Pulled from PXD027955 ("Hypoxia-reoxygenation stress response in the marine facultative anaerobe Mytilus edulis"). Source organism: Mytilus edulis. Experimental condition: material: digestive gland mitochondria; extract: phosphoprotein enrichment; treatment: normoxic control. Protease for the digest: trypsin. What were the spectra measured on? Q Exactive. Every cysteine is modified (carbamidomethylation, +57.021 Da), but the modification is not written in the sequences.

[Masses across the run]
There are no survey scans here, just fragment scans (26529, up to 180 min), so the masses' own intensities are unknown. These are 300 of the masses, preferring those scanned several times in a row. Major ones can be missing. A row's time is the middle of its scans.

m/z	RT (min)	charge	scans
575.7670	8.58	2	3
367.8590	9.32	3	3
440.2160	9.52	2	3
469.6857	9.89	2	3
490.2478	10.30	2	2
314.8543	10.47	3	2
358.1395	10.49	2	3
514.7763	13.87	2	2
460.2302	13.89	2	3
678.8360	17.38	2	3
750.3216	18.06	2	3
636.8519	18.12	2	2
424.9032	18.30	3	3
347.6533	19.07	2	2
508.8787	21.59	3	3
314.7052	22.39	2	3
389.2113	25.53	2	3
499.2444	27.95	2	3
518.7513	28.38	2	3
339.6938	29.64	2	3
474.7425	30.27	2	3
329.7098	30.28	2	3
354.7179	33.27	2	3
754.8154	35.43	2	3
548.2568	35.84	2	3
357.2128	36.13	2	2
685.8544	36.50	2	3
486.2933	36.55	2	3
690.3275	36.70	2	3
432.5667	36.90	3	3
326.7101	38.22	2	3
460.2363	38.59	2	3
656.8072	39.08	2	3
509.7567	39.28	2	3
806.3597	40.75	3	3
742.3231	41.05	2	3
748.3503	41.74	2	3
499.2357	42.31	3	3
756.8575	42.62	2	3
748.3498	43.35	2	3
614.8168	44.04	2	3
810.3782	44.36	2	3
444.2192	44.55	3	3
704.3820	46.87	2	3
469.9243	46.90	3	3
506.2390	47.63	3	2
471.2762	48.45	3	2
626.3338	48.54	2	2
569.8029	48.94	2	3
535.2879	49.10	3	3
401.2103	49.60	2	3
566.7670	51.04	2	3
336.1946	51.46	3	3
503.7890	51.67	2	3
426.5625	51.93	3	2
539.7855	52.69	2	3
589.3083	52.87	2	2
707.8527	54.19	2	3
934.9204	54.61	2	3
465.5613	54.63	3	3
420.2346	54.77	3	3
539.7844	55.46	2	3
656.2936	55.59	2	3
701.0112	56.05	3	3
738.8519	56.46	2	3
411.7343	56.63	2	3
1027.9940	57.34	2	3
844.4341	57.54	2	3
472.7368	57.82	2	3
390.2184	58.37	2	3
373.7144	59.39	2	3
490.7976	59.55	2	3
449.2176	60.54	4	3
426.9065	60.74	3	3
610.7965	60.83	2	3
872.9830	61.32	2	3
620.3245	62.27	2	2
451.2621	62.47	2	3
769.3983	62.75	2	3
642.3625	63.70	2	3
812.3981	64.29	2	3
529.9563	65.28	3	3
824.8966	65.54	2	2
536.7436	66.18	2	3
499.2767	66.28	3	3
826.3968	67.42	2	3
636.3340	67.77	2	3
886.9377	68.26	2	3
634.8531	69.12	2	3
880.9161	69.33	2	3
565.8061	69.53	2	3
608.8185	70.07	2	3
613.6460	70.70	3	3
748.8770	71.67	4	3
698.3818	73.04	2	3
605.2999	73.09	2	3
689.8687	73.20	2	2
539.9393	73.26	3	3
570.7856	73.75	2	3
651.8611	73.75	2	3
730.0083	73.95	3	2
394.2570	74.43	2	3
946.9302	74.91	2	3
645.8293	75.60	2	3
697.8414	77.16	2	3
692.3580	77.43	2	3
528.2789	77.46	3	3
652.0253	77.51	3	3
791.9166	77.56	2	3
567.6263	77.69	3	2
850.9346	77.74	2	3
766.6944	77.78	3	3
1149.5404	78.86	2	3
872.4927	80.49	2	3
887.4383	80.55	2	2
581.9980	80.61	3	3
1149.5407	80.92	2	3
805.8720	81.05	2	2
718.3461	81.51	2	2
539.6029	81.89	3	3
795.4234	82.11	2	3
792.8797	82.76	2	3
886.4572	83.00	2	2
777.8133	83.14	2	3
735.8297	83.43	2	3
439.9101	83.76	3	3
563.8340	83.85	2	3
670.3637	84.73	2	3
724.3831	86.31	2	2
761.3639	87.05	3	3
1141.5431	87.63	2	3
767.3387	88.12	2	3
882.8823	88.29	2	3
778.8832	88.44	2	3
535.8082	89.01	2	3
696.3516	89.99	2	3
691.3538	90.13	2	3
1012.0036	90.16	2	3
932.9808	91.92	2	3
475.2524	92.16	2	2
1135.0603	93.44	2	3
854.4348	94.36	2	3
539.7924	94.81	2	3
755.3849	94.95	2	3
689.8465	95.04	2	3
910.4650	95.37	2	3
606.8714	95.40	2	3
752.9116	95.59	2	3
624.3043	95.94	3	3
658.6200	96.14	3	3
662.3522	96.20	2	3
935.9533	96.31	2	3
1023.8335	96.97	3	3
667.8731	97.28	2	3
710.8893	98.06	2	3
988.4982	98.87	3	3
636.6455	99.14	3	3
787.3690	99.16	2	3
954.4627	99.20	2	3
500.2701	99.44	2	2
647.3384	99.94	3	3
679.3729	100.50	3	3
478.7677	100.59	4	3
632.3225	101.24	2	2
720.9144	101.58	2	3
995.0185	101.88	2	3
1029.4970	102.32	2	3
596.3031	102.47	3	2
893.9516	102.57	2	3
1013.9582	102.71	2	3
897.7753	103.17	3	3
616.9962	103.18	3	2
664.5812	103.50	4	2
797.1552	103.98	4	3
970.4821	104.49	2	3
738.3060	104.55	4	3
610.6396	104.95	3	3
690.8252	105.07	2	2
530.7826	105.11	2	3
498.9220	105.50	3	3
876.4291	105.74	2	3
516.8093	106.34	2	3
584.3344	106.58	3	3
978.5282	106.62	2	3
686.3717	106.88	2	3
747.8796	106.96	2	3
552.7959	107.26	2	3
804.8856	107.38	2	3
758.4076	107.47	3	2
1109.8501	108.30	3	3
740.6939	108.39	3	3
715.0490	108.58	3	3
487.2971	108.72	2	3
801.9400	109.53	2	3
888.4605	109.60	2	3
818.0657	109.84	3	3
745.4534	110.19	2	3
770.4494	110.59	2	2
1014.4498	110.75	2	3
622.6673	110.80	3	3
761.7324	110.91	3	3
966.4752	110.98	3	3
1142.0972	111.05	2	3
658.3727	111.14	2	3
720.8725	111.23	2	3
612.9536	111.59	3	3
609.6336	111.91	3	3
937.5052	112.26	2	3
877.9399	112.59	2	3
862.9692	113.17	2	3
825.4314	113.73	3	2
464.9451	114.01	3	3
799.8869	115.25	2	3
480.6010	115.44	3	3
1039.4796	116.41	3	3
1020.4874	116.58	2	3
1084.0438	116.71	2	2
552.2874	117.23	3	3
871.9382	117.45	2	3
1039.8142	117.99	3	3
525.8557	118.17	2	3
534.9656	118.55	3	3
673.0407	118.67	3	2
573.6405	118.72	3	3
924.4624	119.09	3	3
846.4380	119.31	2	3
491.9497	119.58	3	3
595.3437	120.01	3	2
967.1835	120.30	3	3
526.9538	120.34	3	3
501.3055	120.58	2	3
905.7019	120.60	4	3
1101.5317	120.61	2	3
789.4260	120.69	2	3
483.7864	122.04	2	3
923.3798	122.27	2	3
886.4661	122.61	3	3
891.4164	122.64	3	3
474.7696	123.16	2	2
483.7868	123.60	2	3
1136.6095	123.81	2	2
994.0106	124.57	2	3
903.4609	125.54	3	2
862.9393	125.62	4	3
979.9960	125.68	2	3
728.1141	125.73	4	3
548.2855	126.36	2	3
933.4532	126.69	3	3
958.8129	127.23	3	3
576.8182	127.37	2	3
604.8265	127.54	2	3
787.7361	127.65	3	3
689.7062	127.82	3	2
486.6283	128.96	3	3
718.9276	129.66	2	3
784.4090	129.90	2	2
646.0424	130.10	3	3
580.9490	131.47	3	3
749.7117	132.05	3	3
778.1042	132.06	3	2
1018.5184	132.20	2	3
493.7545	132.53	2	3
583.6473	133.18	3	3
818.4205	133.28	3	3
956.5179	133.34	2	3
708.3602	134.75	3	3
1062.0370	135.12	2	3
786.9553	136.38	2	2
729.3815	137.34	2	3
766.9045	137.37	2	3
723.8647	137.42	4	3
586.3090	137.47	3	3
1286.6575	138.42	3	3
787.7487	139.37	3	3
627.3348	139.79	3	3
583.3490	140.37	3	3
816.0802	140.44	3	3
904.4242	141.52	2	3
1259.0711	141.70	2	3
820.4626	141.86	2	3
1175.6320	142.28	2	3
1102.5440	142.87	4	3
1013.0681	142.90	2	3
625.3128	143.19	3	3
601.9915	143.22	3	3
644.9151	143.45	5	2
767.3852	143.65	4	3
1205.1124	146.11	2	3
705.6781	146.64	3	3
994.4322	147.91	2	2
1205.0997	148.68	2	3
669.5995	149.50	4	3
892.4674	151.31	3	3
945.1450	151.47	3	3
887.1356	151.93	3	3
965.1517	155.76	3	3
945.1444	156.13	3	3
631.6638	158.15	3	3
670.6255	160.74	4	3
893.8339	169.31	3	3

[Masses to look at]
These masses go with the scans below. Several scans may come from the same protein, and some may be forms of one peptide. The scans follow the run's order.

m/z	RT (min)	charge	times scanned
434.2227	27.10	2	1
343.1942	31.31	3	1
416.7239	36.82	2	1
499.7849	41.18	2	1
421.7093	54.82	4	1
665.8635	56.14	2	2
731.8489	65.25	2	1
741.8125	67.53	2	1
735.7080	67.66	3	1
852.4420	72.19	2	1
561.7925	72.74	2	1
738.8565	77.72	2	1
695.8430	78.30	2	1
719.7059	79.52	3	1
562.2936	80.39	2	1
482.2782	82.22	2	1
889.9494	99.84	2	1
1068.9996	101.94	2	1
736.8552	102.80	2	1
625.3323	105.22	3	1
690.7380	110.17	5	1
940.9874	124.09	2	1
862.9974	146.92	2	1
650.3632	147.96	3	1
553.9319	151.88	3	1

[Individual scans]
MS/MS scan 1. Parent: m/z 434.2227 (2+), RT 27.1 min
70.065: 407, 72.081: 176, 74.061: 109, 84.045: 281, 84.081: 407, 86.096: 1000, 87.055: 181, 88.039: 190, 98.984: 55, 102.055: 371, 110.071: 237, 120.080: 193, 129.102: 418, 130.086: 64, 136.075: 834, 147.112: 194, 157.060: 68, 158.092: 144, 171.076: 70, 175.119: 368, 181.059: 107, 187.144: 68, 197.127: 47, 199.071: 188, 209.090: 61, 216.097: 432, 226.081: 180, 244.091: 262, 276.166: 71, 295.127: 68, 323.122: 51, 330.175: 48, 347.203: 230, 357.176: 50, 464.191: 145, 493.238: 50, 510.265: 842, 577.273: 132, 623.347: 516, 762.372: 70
What it could be:
- NEIYATR at M+1, 99%
From: IPT/TIG domain-containing protein (MEDL_17794, A0A8S3R8J3)
Peaks accounted for: Imm-T = 74.061; Imm-E-H2O = 84.045; Imm-L/I = 86.096; a1 = 87.055; Imm-E = 102.055; Imm-Y = 136.075; y1-NH3 = 158.092; y1 = 175.119; a2 = 216.097; b2-H2O = 226.081; b2 = 244.091; y2 = 276.166; y3-NH3 = 330.175; y3 = 347.203; b3 = 357.176; y4-NH3 = 493.238; y4 = 510.265; y5 = 623.347

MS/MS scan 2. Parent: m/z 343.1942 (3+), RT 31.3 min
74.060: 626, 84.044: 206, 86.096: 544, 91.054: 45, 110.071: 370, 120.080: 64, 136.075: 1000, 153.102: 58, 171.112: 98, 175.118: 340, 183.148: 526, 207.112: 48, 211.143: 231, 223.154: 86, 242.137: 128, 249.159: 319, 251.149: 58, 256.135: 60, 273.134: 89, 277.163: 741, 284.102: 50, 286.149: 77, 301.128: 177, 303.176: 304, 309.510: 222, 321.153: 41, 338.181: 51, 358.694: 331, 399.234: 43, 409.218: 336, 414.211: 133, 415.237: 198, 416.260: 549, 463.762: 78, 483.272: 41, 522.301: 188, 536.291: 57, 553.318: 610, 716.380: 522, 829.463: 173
What it could be:
- TPLYHIQR, 99%
From: Vitelline envelope sperm lysin receptor C-terminal domain-containing protein (MEDL_50908, A0A8S3U4Q1)
Peaks accounted for: a1 = 74.060; Imm-Q-NH3 = 84.044; Imm-L/I = 86.096; Imm-H = 110.071; Imm-Y = 136.075; a2 = 171.112; y1 = 175.118; internal PL-CO = 183.148; internal PL = 211.143; internal HI-CO = 223.154; internal HI = 251.149; internal YH-CO = 273.134; y4^2+ = 277.163; y2-NH3 = 286.149; internal YH = 301.128; y2 = 303.176; y7^3+ = 309.510; y5^2+ = 358.694; y3-NH3 = 399.234; internal LYH = 414.211; y6^2+ = 415.237; y3 = 416.260; y7^2+ = 463.762; y4-NH3 = 536.291; y4 = 553.318; y5 = 716.380; y6 = 829.463

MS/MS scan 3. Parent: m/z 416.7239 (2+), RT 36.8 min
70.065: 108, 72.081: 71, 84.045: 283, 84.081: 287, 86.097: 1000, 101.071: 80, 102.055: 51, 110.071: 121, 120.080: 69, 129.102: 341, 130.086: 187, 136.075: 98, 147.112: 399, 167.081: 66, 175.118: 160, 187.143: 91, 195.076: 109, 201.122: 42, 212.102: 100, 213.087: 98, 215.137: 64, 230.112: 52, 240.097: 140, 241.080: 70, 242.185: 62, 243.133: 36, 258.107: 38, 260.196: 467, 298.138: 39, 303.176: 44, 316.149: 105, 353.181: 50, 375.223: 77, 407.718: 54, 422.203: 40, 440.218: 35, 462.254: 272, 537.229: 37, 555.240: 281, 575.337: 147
What it could be:
- QELSDLK, 98%
From: Vitelline envelope sperm lysin receptor C-terminal domain-containing protein (MEDL_50908, A0A8S3U4Q1)
Peaks accounted for: Imm-E-H2O = 84.045; Imm-K-NH3 = 84.081; Imm-L/I = 86.097; a1 = 101.071; Imm-E = 102.055; y1-H2O = 129.102; y1-NH3 = 130.086; y1 = 147.112; internal LS = 201.122; internal EL-CO = 215.137; a2 = 230.112; b2-H2O = 240.097; b2-NH3 = 241.080; y2-H2O = 242.185; internal EL = 243.133; b2 = 258.107; y2 = 260.196; internal LSD-H2O = 298.138; internal LSD = 316.149; b3-H2O = 353.181; y3 = 375.223; parent-H2O^2+ = 407.718; y4 = 462.254; b5-H2O = 555.240; y5 = 575.337

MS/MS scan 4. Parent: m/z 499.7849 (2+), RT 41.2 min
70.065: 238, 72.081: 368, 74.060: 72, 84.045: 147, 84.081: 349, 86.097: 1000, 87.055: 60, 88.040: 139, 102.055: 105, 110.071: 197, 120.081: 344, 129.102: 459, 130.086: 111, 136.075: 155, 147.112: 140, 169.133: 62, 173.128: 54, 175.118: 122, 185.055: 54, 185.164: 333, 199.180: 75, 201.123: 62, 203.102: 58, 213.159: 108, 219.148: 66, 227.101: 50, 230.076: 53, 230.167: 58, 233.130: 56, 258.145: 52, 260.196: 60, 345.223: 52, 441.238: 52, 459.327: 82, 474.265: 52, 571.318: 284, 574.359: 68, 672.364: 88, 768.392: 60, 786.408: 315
What it could be:
- VLNTPEVAR, 99%
From: EHD1 (MEDL_68841, A0A8S3VHX9)
Peaks accounted for: Imm-P = 70.065; Imm-V = 72.081; Imm-T = 74.060; Imm-E-H2O = 84.045; Imm-L/I = 86.097; Imm-N = 87.055; Imm-E = 102.055; y1 = 175.118; a2 = 185.164; b2 = 213.159; internal PE = 227.101; y3 = 345.223; y4 = 474.265; y5 = 571.318; y6 = 672.364; y7-H2O = 768.392; y7 = 786.408

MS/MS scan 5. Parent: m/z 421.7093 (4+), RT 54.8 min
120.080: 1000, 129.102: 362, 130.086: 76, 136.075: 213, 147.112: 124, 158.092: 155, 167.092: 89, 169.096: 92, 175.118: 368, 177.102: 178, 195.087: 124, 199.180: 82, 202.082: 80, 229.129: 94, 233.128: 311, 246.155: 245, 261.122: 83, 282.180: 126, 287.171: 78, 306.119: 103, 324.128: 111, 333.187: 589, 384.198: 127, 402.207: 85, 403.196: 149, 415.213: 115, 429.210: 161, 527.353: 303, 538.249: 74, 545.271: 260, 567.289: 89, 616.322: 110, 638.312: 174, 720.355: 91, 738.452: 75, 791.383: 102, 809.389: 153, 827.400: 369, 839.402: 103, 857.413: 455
What it could be:
- KYELEGHPYFSSAR, 90%
From: E6.4.1.4B (MEDL_6467, A0A8S3QBH6)
Peaks accounted for: Imm-F = 120.080; Imm-Y = 136.075; y1-NH3 = 158.092; internal GH-CO = 167.092; y1 = 175.118; internal GH = 195.087; y2-NH3 = 229.129; internal PY-CO = 233.128; y2 = 246.155; internal PY = 261.122; internal EGH-H2O = 306.119; internal EGH = 324.128; y3 = 333.187; y4-H2O = 402.207; b3-H2O = 403.196; b7^2+ = 429.210; y5 = 567.289; b6 = 720.355; y7-H2O = 809.389; y7 = 827.400; b7-H2O = 839.402; b7 = 857.413

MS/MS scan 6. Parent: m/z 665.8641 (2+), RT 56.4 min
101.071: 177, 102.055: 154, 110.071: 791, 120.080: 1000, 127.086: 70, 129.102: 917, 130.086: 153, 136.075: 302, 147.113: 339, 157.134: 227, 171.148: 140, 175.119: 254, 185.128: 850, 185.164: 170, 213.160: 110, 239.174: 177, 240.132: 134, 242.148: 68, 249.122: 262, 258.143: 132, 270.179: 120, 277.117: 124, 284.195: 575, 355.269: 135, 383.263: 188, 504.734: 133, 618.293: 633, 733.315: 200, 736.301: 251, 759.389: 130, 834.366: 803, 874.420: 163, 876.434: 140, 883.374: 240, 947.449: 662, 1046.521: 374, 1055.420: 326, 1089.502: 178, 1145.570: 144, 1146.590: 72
What it could be:
- IAVVITDGNSANR at M+1, 99%
From: COL6A (MEDL_15812, A0A8S3QWQ5)
Peaks accounted for: a2 = 157.134; y1 = 175.119; b2 = 185.128; internal VI-CO = 185.164; internal VI = 213.160; internal AVV = 270.179; b3 = 284.195; a4 = 355.269; b4 = 383.263; y6 = 618.293; y7 = 733.315; y8 = 834.366; y9 = 947.449; y10 = 1046.521

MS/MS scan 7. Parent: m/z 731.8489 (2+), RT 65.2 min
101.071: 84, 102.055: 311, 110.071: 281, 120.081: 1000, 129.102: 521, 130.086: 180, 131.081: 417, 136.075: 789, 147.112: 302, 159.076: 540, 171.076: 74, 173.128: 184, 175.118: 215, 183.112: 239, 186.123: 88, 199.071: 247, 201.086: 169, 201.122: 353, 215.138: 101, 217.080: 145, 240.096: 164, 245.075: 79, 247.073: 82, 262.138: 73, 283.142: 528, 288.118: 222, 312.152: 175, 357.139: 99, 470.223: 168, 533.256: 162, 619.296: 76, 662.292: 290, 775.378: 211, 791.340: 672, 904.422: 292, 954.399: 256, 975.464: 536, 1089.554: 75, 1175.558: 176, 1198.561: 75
What it could be:
- SAESLAEIEEQEK, 99%
From: Vitelline envelope sperm lysin receptor C-terminal domain-containing protein (MEDL_50908, A0A8S3U4Q1)
Peaks accounted for: Imm-Q = 101.071; Imm-E = 102.055; y1-H2O = 129.102; y1-NH3 = 130.086; a2 = 131.081; y1 = 147.112; b2 = 159.076; b3 = 288.118; b4-H2O = 357.139; b5-H2O = 470.223; y4 = 533.256; y5 = 662.292; y6 = 775.378; y7 = 904.422; y8 = 975.464; y10 = 1175.558

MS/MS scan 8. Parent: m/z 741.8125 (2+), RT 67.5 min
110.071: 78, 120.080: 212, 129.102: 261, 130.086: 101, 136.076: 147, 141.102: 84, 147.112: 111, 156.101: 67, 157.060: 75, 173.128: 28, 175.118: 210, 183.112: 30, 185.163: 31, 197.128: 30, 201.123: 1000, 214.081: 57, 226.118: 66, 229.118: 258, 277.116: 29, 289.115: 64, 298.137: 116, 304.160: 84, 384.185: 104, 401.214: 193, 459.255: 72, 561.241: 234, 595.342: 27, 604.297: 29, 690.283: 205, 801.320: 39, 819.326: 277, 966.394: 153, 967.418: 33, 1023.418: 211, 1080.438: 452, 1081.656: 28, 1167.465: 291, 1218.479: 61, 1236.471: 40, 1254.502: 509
What it could be:
- DISSGGFEECPER, 99%
From: Histone deacetylase 5,Histone deacetylase 4,Histone deacetylase 6,Histone deacetylase 7,Histone deacetylase clr3,Polyamine deacetylase HDAC10 (MEDL_14789, A0A8S3R542)
Peaks accounted for: Imm-F = 120.080; y1 = 175.118; a2 = 201.123; b2 = 229.118; internal FE = 277.116; internal SSGG = 289.115; b3-H2O = 298.137; y2 = 304.160; y3-NH3 = 384.185; y3 = 401.214; y4 = 561.241; y5 = 690.283; y6-H2O = 801.320; y6 = 819.326; y7 = 966.394; y8 = 1023.418; y9 = 1080.438; y10 = 1167.465; y11 = 1254.502

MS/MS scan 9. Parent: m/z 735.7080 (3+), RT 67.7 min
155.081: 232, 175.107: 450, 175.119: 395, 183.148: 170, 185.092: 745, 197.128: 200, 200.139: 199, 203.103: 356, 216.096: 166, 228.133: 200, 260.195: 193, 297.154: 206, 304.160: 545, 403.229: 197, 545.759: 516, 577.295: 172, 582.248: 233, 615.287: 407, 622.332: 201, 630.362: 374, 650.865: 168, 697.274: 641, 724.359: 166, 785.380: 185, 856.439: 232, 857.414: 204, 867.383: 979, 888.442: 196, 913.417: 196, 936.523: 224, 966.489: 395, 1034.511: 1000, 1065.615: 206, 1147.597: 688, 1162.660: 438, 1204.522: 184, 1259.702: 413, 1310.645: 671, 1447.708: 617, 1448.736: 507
What it could be:
- TTAGVTNIHYISGGTNTADALK, 90%
From: COL6A (MEDL_15812, A0A8S3QWQ5)
Peaks accounted for: a2 = 175.107; b2-H2O = 185.092; internal NI-CO = 200.139; b2 = 203.103; internal TN = 216.096; internal NI = 228.133; y2 = 260.195; b11-H2O^2+ = 577.295; y14^2+ = 724.359; b16-H2O^2+ = 785.380; y17^2+ = 888.442; y19^2+ = 966.489; y11 = 1034.511; y12 = 1147.597; y13 = 1310.645; y14 = 1447.708

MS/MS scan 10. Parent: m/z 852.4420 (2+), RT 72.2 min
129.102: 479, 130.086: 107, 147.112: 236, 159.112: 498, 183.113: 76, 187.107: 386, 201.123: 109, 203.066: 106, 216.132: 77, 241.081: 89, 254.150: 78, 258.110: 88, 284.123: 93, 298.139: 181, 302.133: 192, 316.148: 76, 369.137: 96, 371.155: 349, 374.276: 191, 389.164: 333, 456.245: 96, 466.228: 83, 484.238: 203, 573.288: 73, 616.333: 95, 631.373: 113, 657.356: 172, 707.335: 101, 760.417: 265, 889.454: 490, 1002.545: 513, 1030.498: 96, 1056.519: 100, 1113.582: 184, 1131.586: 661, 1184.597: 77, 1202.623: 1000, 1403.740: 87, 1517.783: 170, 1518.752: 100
What it could be:
- SVDSLAEIEEQEKVK, 99%
From: a variant or close relative of Vitelline envelope sperm lysin receptor C-terminal domain-containing protein (MEDL_50908, A0A8S3U4Q1)
Peaks accounted for: y1-H2O = 129.102; y1-NH3 = 130.086; y1 = 147.112; a2 = 159.112; internal SL-H2O = 183.113; b2 = 187.107; internal SL = 201.123; internal DS = 203.066; internal EQ = 258.110; b3-H2O = 284.123; internal DSL-H2O = 298.139; b3 = 302.133; internal DSL = 316.148; b4-H2O = 371.155; y3 = 374.276; b4 = 389.164; b5-H2O = 484.238; b6 = 573.288; y5 = 631.373; y6 = 760.417; y7 = 889.454; y8 = 1002.545; y9-H2O = 1113.582; y9 = 1131.586; y10 = 1202.623

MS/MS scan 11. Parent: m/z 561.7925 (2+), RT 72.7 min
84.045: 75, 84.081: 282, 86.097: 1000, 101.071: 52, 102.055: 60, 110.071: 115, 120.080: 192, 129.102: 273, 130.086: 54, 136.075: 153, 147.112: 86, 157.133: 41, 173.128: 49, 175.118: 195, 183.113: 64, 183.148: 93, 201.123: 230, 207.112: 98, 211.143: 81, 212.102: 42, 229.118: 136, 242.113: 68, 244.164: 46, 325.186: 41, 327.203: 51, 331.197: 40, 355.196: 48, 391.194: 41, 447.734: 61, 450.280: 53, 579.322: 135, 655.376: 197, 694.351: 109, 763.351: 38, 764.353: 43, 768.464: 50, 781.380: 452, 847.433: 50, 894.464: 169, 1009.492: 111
What it could be:
- LDISDEFKR, 99%
From: EHD1 (MEDL_68841, A0A8S3VHX9)
Peaks accounted for: Imm-E-H2O = 84.045; Imm-K-NH3 = 84.081; Imm-L/I = 86.097; Imm-E = 102.055; Imm-F = 120.080; y1 = 175.118; a2 = 201.123; b2 = 229.118; y6^2+ = 391.194; y7^2+ = 447.734; y3 = 450.280; y4 = 579.322; y5 = 694.351; y6-NH3 = 764.353; y6 = 781.380; y7 = 894.464; y8 = 1009.492

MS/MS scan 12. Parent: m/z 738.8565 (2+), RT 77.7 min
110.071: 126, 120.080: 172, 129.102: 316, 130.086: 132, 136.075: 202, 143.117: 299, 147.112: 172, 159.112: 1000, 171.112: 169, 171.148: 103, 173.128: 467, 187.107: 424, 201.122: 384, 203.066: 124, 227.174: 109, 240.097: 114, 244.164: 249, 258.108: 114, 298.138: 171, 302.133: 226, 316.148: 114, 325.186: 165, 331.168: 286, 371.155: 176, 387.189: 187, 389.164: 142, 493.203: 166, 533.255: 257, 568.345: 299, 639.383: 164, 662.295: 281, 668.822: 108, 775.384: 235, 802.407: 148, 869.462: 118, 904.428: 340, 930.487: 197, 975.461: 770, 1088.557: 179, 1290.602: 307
Compared with scan 10, the neutral mass is about 227.17 Da lighter. The peaks in common include that scan's b2, b3, b4 and y1. Moved by the same mass: scan 10's y6 to 533.255 (y4 here), y7 to 662.295 (y5 here), y8 to 775.384 (y6 here), y9 to 904.428 (y7 here), y10 to 975.461 (y8 here).
What it could be:
- SVDSLAEIEEQEK, 99%
From: a variant or close relative of Vitelline envelope sperm lysin receptor C-terminal domain-containing protein (MEDL_50908, A0A8S3U4Q1)
Peaks accounted for: y1-H2O = 129.102; y1-NH3 = 130.086; y1 = 147.112; a2 = 159.112; internal SL-CO = 173.128; b2 = 187.107; internal SL = 201.122; internal DS = 203.066; internal EQ-H2O = 240.097; internal EQ = 258.108; internal DSL-H2O = 298.138; b3 = 302.133; internal DSL = 316.148; b4-H2O = 371.155; y3-NH3 = 387.189; b4 = 389.164; y4 = 533.255; y5 = 662.295; y6 = 775.384; y7 = 904.428; y8 = 975.461; y11 = 1290.602

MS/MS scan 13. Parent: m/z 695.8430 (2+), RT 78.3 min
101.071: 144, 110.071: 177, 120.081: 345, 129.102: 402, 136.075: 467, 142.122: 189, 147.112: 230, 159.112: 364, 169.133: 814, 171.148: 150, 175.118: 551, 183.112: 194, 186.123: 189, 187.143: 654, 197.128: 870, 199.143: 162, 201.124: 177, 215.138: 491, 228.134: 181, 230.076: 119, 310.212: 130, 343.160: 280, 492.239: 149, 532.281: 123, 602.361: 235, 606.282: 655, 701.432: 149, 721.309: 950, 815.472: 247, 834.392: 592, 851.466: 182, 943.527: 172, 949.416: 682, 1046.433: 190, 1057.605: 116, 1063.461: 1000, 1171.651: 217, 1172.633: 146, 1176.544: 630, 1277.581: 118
What it could be:
- LTLNDIDNTSER, 99%
From: IPT/TIG domain-containing protein (MEDL_17794, A0A8S3R8J3)
Peaks accounted for: y1 = 175.118; a2 = 187.143; b2-H2O = 197.128; b2 = 215.138; internal LN = 228.134; internal ND = 230.076; b3-H2O = 310.212; internal LND = 343.160; y4 = 492.239; y5 = 606.282; y6 = 721.309; y7 = 834.392; y8 = 949.416; y9-NH3 = 1046.433; y9 = 1063.461; y10 = 1176.544; y11 = 1277.581

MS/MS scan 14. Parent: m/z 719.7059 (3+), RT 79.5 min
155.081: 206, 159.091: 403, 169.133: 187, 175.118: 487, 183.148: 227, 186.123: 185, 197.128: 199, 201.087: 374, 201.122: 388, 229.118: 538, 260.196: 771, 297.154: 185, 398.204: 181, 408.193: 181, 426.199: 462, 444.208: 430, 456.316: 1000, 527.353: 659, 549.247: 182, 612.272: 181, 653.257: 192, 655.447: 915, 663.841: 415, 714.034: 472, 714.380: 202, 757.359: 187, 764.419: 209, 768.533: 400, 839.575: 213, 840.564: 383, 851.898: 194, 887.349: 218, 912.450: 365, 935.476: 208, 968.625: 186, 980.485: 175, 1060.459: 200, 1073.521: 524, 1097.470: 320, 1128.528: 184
What it could be:
- EGKEWTAEEEEALKAPVIK, 99%
From: E6.4.1.4B (MEDL_6467, A0A8S3QBH6)
Peaks accounted for: Imm-W = 159.091; internal PV-CO = 169.133; internal GK = 186.123; internal PV = 197.128; internal AE = 201.087; y2 = 260.196; b3-H2O = 297.154; b4-H2O = 426.199; b4 = 444.208; y4 = 456.316; y5 = 527.353; b5-H2O = 612.272; y6 = 655.447; parent-NH3^3+ = 714.034; y14^2+ = 764.419; y7 = 768.533; y8 = 839.575; y9 = 968.625; b9 = 1060.459

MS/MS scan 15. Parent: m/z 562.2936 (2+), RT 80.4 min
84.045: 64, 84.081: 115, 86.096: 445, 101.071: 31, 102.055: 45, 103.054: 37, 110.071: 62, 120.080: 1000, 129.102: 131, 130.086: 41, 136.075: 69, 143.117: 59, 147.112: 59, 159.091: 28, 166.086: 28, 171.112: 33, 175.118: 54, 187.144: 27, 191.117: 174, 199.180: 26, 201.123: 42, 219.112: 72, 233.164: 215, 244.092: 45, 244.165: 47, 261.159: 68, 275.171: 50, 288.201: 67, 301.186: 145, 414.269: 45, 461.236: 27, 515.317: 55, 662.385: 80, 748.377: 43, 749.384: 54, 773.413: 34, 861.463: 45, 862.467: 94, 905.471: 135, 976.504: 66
What it could be:
- FADQFTIGPK, 99%
From: COL6A (MEDL_15812, A0A8S3QWQ5)
Peaks accounted for: Imm-Q-NH3 = 84.045; Imm-K-NH3 = 84.081; Imm-L/I = 86.096; Imm-Q = 101.071; Imm-F = 120.080; y1-H2O = 129.102; y1-NH3 = 130.086; internal IG-CO = 143.117; y1 = 147.112; internal IG = 171.112; a2 = 191.117; b2 = 219.112; internal DQ = 244.092; y2 = 244.165; y3 = 301.186; y4 = 414.269; y5 = 515.317; y6 = 662.385; y7-NH3 = 773.413; y8 = 905.471; y9 = 976.504
Probable co-eluting peptide: FILSVTGEAGK (2+, m/z 561.31): b2 = 261.159; y3 = 275.171; y5 = 461.236; y8 = 748.377; y9 = 861.463

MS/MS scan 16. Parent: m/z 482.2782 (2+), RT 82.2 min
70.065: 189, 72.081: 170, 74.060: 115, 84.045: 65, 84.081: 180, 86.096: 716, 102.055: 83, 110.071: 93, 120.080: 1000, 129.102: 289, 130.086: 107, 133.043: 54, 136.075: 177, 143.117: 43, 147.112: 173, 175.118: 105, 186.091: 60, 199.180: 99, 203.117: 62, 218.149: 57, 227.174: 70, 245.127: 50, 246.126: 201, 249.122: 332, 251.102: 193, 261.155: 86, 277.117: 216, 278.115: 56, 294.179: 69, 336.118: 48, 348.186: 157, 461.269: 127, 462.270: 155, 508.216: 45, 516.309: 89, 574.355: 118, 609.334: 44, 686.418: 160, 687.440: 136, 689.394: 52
What it could be:
- FEILLSNK, 99%
From: IPT/TIG domain-containing protein (MEDL_17794, A0A8S3R8J3)
Peaks accounted for: Imm-E-H2O = 84.045; Imm-K-NH3 = 84.081; Imm-L/I = 86.096; Imm-E = 102.055; Imm-F = 120.080; y1-H2O = 129.102; y1-NH3 = 130.086; y1 = 147.112; internal IL-CO = 199.180; internal IL = 227.174; a2 = 249.122; y2 = 261.155; b2 = 277.117; y3 = 348.186; y4 = 461.269; y5 = 574.355; y6 = 687.440

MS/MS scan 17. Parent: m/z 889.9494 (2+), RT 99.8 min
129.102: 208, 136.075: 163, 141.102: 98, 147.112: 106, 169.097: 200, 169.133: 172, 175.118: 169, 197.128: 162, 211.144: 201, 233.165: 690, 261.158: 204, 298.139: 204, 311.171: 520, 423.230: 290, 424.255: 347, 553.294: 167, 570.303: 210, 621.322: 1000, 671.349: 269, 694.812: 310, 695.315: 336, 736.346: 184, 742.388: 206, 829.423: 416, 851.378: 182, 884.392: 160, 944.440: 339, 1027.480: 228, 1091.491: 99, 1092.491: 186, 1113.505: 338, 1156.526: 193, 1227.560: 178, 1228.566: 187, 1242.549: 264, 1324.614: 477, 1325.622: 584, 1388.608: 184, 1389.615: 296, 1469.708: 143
What it could be:
- IPVNIEYVDDPTFEK, 99%
From: IPT/TIG domain-containing protein (MEDL_17794, A0A8S3R8J3)
Peaks accounted for: y1-H2O = 129.102; Imm-Y = 136.075; y1 = 147.112; b2 = 211.144; internal PVN = 311.171; b4 = 424.255; internal PVNIE = 553.294; y5 = 621.322; y6 = 736.346; y7 = 851.378; y9 = 1113.505; y10 = 1242.549

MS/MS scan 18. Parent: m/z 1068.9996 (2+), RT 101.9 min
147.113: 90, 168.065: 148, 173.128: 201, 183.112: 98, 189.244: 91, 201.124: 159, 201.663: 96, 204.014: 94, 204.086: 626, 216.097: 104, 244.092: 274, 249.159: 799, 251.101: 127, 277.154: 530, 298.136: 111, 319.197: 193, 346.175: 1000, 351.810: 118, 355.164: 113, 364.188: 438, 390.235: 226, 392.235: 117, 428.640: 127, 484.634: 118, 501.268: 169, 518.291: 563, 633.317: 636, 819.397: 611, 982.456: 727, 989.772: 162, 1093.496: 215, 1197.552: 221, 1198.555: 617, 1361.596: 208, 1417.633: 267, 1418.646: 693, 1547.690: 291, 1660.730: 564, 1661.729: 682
What it could be:
- IYSINEGYSQYWDQATAK, 99%
From: Fructose-1,6-bisphosphatase isozyme 2 (MEDL_37181, A0A8S3SR05)
Peaks accounted for: y1 = 147.113; y2-NH3 = 201.124; internal SQ = 216.097; internal NE = 244.092; a2 = 249.159; internal YS = 251.101; b2 = 277.154; y3 = 319.197; b3-H2O = 346.175; b3 = 364.188; y4 = 390.235; y5-NH3 = 501.268; y5 = 518.291; y6 = 633.317; y7 = 819.397; y8 = 982.456; y9-NH3 = 1093.496; y10 = 1197.552; y12 = 1417.633; y14 = 1660.730; y14 13C = 1661.729

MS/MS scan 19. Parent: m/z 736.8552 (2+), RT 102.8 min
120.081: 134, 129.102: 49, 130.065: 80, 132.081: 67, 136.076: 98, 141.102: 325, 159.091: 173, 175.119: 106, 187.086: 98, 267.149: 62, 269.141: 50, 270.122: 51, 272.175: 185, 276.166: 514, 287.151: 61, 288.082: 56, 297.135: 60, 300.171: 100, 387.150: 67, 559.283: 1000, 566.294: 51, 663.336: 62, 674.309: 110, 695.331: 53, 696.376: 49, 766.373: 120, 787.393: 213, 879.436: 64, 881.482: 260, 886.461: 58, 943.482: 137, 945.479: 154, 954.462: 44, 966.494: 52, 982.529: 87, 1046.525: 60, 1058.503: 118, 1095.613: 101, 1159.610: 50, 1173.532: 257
What it could be:
- LWDDGVIDPADTR, 99%
From: E6.4.1.4B (MEDL_6467, A0A8S3QBH6)
Peaks accounted for: Imm-W = 159.091; y1 = 175.119; a2 = 272.175; y2 = 276.166; internal DDG = 288.082; b2 = 300.171; internal DDGV = 387.150; y5 = 559.283; y6 = 674.309; y7 = 787.393; y8 = 886.461; y9 = 943.482; y10 = 1058.503; y11 = 1173.532

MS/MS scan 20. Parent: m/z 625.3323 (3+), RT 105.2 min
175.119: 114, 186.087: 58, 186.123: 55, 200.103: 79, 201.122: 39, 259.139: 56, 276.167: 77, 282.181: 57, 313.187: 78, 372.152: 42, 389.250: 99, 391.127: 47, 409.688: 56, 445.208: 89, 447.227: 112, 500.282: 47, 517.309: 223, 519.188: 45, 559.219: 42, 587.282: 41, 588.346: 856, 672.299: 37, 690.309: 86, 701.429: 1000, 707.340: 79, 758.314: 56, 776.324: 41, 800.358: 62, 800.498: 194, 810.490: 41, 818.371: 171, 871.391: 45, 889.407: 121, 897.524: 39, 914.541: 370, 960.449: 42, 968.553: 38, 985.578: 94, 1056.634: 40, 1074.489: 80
What it could be:
- ISVM[Oxidation]GGEQAANVLAQITR, 99%
From: E6.4.1.4B (MEDL_6467, A0A8S3QBH6)
Peaks accounted for: y1 = 175.119; internal AN = 186.087; y3-H2O^2+ = 186.123; internal QA = 200.103; b2 = 201.122; y2-NH3 = 259.139; y2 = 276.167; b3-H2O = 282.181; internal LAQ = 313.187; internal GGEQ = 372.152; y3 = 389.250; internal M[Oxidation]GGE = 391.127; b4 = 447.227; y4-NH3 = 500.282; y4 = 517.309; y5 = 588.346; b7-H2O = 672.299; b7 = 690.309; y6 = 701.429; b8-H2O = 800.358; y7 = 800.498; b8 = 818.371; b9-H2O = 871.391; b9 = 889.407; y8 = 914.541; b10 = 960.449; y9-NH3 = 968.553; y9 = 985.578; b11 = 1074.489

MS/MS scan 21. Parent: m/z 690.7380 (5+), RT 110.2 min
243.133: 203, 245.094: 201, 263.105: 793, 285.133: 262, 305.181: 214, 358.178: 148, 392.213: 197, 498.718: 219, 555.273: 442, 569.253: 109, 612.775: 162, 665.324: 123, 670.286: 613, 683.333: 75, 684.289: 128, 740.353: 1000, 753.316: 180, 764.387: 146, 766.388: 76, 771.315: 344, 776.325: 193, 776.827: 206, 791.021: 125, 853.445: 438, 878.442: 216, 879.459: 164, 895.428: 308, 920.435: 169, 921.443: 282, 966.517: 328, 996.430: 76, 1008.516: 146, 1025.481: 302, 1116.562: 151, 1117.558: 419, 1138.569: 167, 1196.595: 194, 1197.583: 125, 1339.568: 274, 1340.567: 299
What it could be:
- FHDFHSPQLDDPDFDAKPM[Oxidation]ILLIGQYSTGK at M+1, 90%
From: EHD1 (MEDL_68841, A0A8S3VHX9)
Peaks accounted for: internal PM[Oxidation] = 245.094; b2 = 285.133; y3 = 305.181; internal PM[Oxidation]I = 358.178; y4 = 392.213; b8^2+ = 498.718; y5 = 555.273; internal PQLDD = 569.253; b10^2+ = 612.775; y6-H2O = 665.324; b11^2+ = 670.286; y6 = 683.333; b5 = 684.289; y7 = 740.353; b6-H2O = 753.316; b6 = 771.315; b13^2+ = 776.325; b13^2+ 13C = 776.827; y8 = 853.445; y9 = 966.517; b8 = 996.430; b11 = 1339.568; b11 13C = 1340.567

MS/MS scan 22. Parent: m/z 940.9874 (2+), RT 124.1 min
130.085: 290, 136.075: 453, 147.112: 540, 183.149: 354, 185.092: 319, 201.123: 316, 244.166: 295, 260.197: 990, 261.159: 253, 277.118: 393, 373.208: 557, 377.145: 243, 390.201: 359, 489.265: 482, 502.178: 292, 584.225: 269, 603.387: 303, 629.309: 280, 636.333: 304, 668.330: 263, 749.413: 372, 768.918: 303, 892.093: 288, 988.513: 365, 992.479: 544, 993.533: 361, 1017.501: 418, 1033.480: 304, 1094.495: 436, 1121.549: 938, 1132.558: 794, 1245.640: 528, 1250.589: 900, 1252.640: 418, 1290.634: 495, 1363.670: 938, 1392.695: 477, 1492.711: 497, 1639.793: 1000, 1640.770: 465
What it could be:
- KLFELEEQDLFNDLK, 99%
From: EHD1 (MEDL_68841, A0A8S3VHX9)
Peaks accounted for: y1-NH3 = 130.085; y1 = 147.112; y2 = 260.197; internal LF = 261.159; internal FE = 277.118; internal FND = 377.145; internal LFE = 390.201; y4 = 489.265; internal EEQD = 502.178; y5 = 636.333; y6 = 749.413; y9 = 1121.549; b9 = 1132.558; b10 = 1245.640; y10 = 1250.589; y11 = 1363.670; b11 = 1392.695; y12 = 1492.711; y13 = 1639.793

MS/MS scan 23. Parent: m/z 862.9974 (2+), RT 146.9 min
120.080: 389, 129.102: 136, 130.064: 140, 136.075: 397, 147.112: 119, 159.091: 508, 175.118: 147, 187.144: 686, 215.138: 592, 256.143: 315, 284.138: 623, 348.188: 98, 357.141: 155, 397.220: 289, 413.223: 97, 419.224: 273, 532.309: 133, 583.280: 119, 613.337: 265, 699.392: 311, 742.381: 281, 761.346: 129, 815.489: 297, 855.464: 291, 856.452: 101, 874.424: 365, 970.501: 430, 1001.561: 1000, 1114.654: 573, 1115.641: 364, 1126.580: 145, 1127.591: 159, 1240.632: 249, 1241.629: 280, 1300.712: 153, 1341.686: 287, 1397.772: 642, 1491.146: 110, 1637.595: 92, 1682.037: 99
What it could be:
- TLIPWLGEGLLIAGGSK, 99%
From: a variant or close relative of CYP4B1 (MEDL_22113, A0A8S3RML0)
Peaks accounted for: y1-H2O = 129.102; y1 = 147.112; Imm-W = 159.091; a2 = 187.144; b2 = 215.138; internal PW-CO = 256.143; internal PW = 284.138; y4 = 348.188; internal IPW = 397.220; y5 = 419.224; y6 = 532.309; y14^2+ = 699.392; y9 = 815.489; y11 = 1001.561; y12 = 1114.654; y13 = 1300.712; y14 = 1397.772

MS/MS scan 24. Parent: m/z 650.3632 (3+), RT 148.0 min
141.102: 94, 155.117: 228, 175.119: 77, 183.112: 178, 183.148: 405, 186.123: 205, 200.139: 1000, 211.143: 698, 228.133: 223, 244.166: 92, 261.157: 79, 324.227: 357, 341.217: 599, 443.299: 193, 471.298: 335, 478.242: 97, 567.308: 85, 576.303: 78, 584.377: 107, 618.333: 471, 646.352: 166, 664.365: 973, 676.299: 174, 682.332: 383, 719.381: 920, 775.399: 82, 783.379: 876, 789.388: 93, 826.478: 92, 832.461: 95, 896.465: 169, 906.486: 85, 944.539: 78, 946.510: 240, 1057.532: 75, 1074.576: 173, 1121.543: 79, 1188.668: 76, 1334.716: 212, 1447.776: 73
What it could be:
- NIPLIFLQNITGFM[Oxidation]VGR, 90%
From: E6.4.1.4B (MEDL_6467, A0A8S3QBH6)
Peaks accounted for: y1 = 175.119; a2 = 200.139; b2 = 228.133; internal IPL = 324.227; internal PLIF = 471.298; y4 = 478.242; internal PLIFL = 584.377; y6-CH4SO = 618.333; y6 = 682.332; y7-CH4SO = 719.381; y7 = 783.379; y8-CH4SO = 832.461; y8 = 896.465; y9-CH4SO = 946.510; y10-NH3 = 1121.543; y12-CH4SO = 1334.716

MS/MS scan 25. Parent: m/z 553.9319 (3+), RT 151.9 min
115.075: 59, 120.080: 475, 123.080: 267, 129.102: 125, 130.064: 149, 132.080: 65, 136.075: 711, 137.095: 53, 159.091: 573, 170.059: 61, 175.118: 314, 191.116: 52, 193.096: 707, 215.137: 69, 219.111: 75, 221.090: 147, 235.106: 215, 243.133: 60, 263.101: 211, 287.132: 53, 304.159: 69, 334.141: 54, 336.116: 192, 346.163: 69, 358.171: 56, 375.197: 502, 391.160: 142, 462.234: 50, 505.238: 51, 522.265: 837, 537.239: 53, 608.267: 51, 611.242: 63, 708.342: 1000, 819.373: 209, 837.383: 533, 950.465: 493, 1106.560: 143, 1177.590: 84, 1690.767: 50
What it could be:
- GYDFAGVLEWFAER, 99%
From: EHD1 (MEDL_68841, A0A8S3VHX9)
Peaks accounted for: Imm-F = 120.080; Imm-Y = 136.075; Imm-W = 159.091; y1 = 175.118; internal FA-CO = 191.116; a2 = 193.096; internal LE-CO = 215.137; internal FA = 219.111; b2 = 221.090; internal DF-CO = 235.106; internal LE = 243.133; internal DF = 263.101; y2-NH3 = 287.132; y2 = 304.159; b3 = 336.116; y5-NH3^2+ = 346.163; y3-NH3 = 358.171; y3 = 375.197; internal DFAG = 391.160; y4-NH3 = 505.238; y4 = 522.265; b6 = 611.242; y5 = 708.342; y6-H2O = 819.373; y6 = 837.383; y7 = 950.465; y9 = 1106.560; y10 = 1177.590

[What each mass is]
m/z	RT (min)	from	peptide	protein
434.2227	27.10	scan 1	NEIYATR at M+1	IPT/TIG domain-containing protein (A0A8S3R8J3)
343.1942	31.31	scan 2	TPLYHIQR	Vitelline envelope sperm lysin receptor C-terminal domain-containing protein (A0A8S3U4Q1)
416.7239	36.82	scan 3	QELSDLK	Vitelline envelope sperm lysin receptor C-terminal domain-containing protein (A0A8S3U4Q1)
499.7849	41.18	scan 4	VLNTPEVAR	EHD1 (A0A8S3VHX9)
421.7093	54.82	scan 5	KYELEGHPYFSSAR	E6.4.1.4B (A0A8S3QBH6)
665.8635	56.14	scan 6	IAVVITDGNSANR at M+1	COL6A (A0A8S3QWQ5)
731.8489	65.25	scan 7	SAESLAEIEEQEK	Vitelline envelope sperm lysin receptor C-terminal domain-containing protein (A0A8S3U4Q1)
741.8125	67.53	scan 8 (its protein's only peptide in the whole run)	DISSGGFEECPER	Histone deacetylase 5,Histone deacetylase 4,Histone deacetylase 6,Histone deacetylase 7,Histone deacetylase clr3,Polyamine deacetylase HDAC10 (A0A8S3R542) (rests on one peptide)
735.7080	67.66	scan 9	TTAGVTNIHYISGGTNTADALK	COL6A (A0A8S3QWQ5)
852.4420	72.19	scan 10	SVDSLAEIEEQEKVK	a variant or close relative of Vitelline envelope sperm lysin receptor C-terminal domain-containing protein (A0A8S3U4Q1)
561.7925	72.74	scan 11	LDISDEFKR	EHD1 (A0A8S3VHX9)
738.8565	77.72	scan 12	SVDSLAEIEEQEK	a variant or close relative of Vitelline envelope sperm lysin receptor C-terminal domain-containing protein (A0A8S3U4Q1)
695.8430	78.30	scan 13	LTLNDIDNTSER	IPT/TIG domain-containing protein (A0A8S3R8J3)
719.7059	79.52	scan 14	EGKEWTAEEEEALKAPVIK	E6.4.1.4B (A0A8S3QBH6)
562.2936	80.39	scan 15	FADQFTIGPK	COL6A (A0A8S3QWQ5)
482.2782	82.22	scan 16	FEILLSNK	IPT/TIG domain-containing protein (A0A8S3R8J3)
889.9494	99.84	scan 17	IPVNIEYVDDPTFEK	IPT/TIG domain-containing protein (A0A8S3R8J3)
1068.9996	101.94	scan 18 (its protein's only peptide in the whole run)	IYSINEGYSQYWDQATAK	Fructose-1,6-bisphosphatase isozyme 2 (A0A8S3SR05) (rests on one peptide)
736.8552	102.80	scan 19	LWDDGVIDPADTR	E6.4.1.4B (A0A8S3QBH6)
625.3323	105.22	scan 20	ISVM[Oxidation]GGEQAANVLAQITR	E6.4.1.4B (A0A8S3QBH6)
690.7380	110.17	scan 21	FHDFHSPQLDDPDFDAKPM[Oxidation]ILLIGQYSTGK at M+1	EHD1 (A0A8S3VHX9)
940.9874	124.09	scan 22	KLFELEEQDLFNDLK	EHD1 (A0A8S3VHX9)
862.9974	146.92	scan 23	TLIPWLGEGLLIAGGSK	a variant or close relative of CYP4B1 (A0A8S3RML0)
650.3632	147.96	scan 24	NIPLIFLQNITGFM[Oxidation]VGR	E6.4.1.4B (A0A8S3QBH6)
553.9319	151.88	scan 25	GYDFAGVLEWFAER	EHD1 (A0A8S3VHX9)

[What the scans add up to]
- Scans 1, 13, 16 and 17: 4 peptides of IPT/TIG domain-containing protein (MEDL_17794, A0A8S3R8J3). These scans cover residues 672-686, 898-905, 1103-1114 and 1264-1270 of its 1404 residues.
- Scans 2, 3, 7, 10 and 12: 5 peptides of Vitelline envelope sperm lysin receptor C-terminal domain-containing protein (MEDL_50908, A0A8S3U4Q1) or of its close relatives.
- Scans 4, 11, 21, 22 and 25: 5 peptides of EHD1 (MEDL_68841, A0A8S3VHX9). These scans cover residues 40-69, 166-179, 192-200, 241-249 and 267-281 of its 325 residues.
- Scans 5, 14, 19, 20 and 24: 5 peptides of E6.4.1.4B (MEDL_6467, A0A8S3QBH6). These scans cover residues 103-119, 178-195 and 201-246 of its 271 residues.
- Scans 6, 9 and 15: 3 peptides of COL6A (MEDL_15812, A0A8S3QWQ5). These scans cover residues 59-68, 622-643 and 862-874 of its 2382 residues.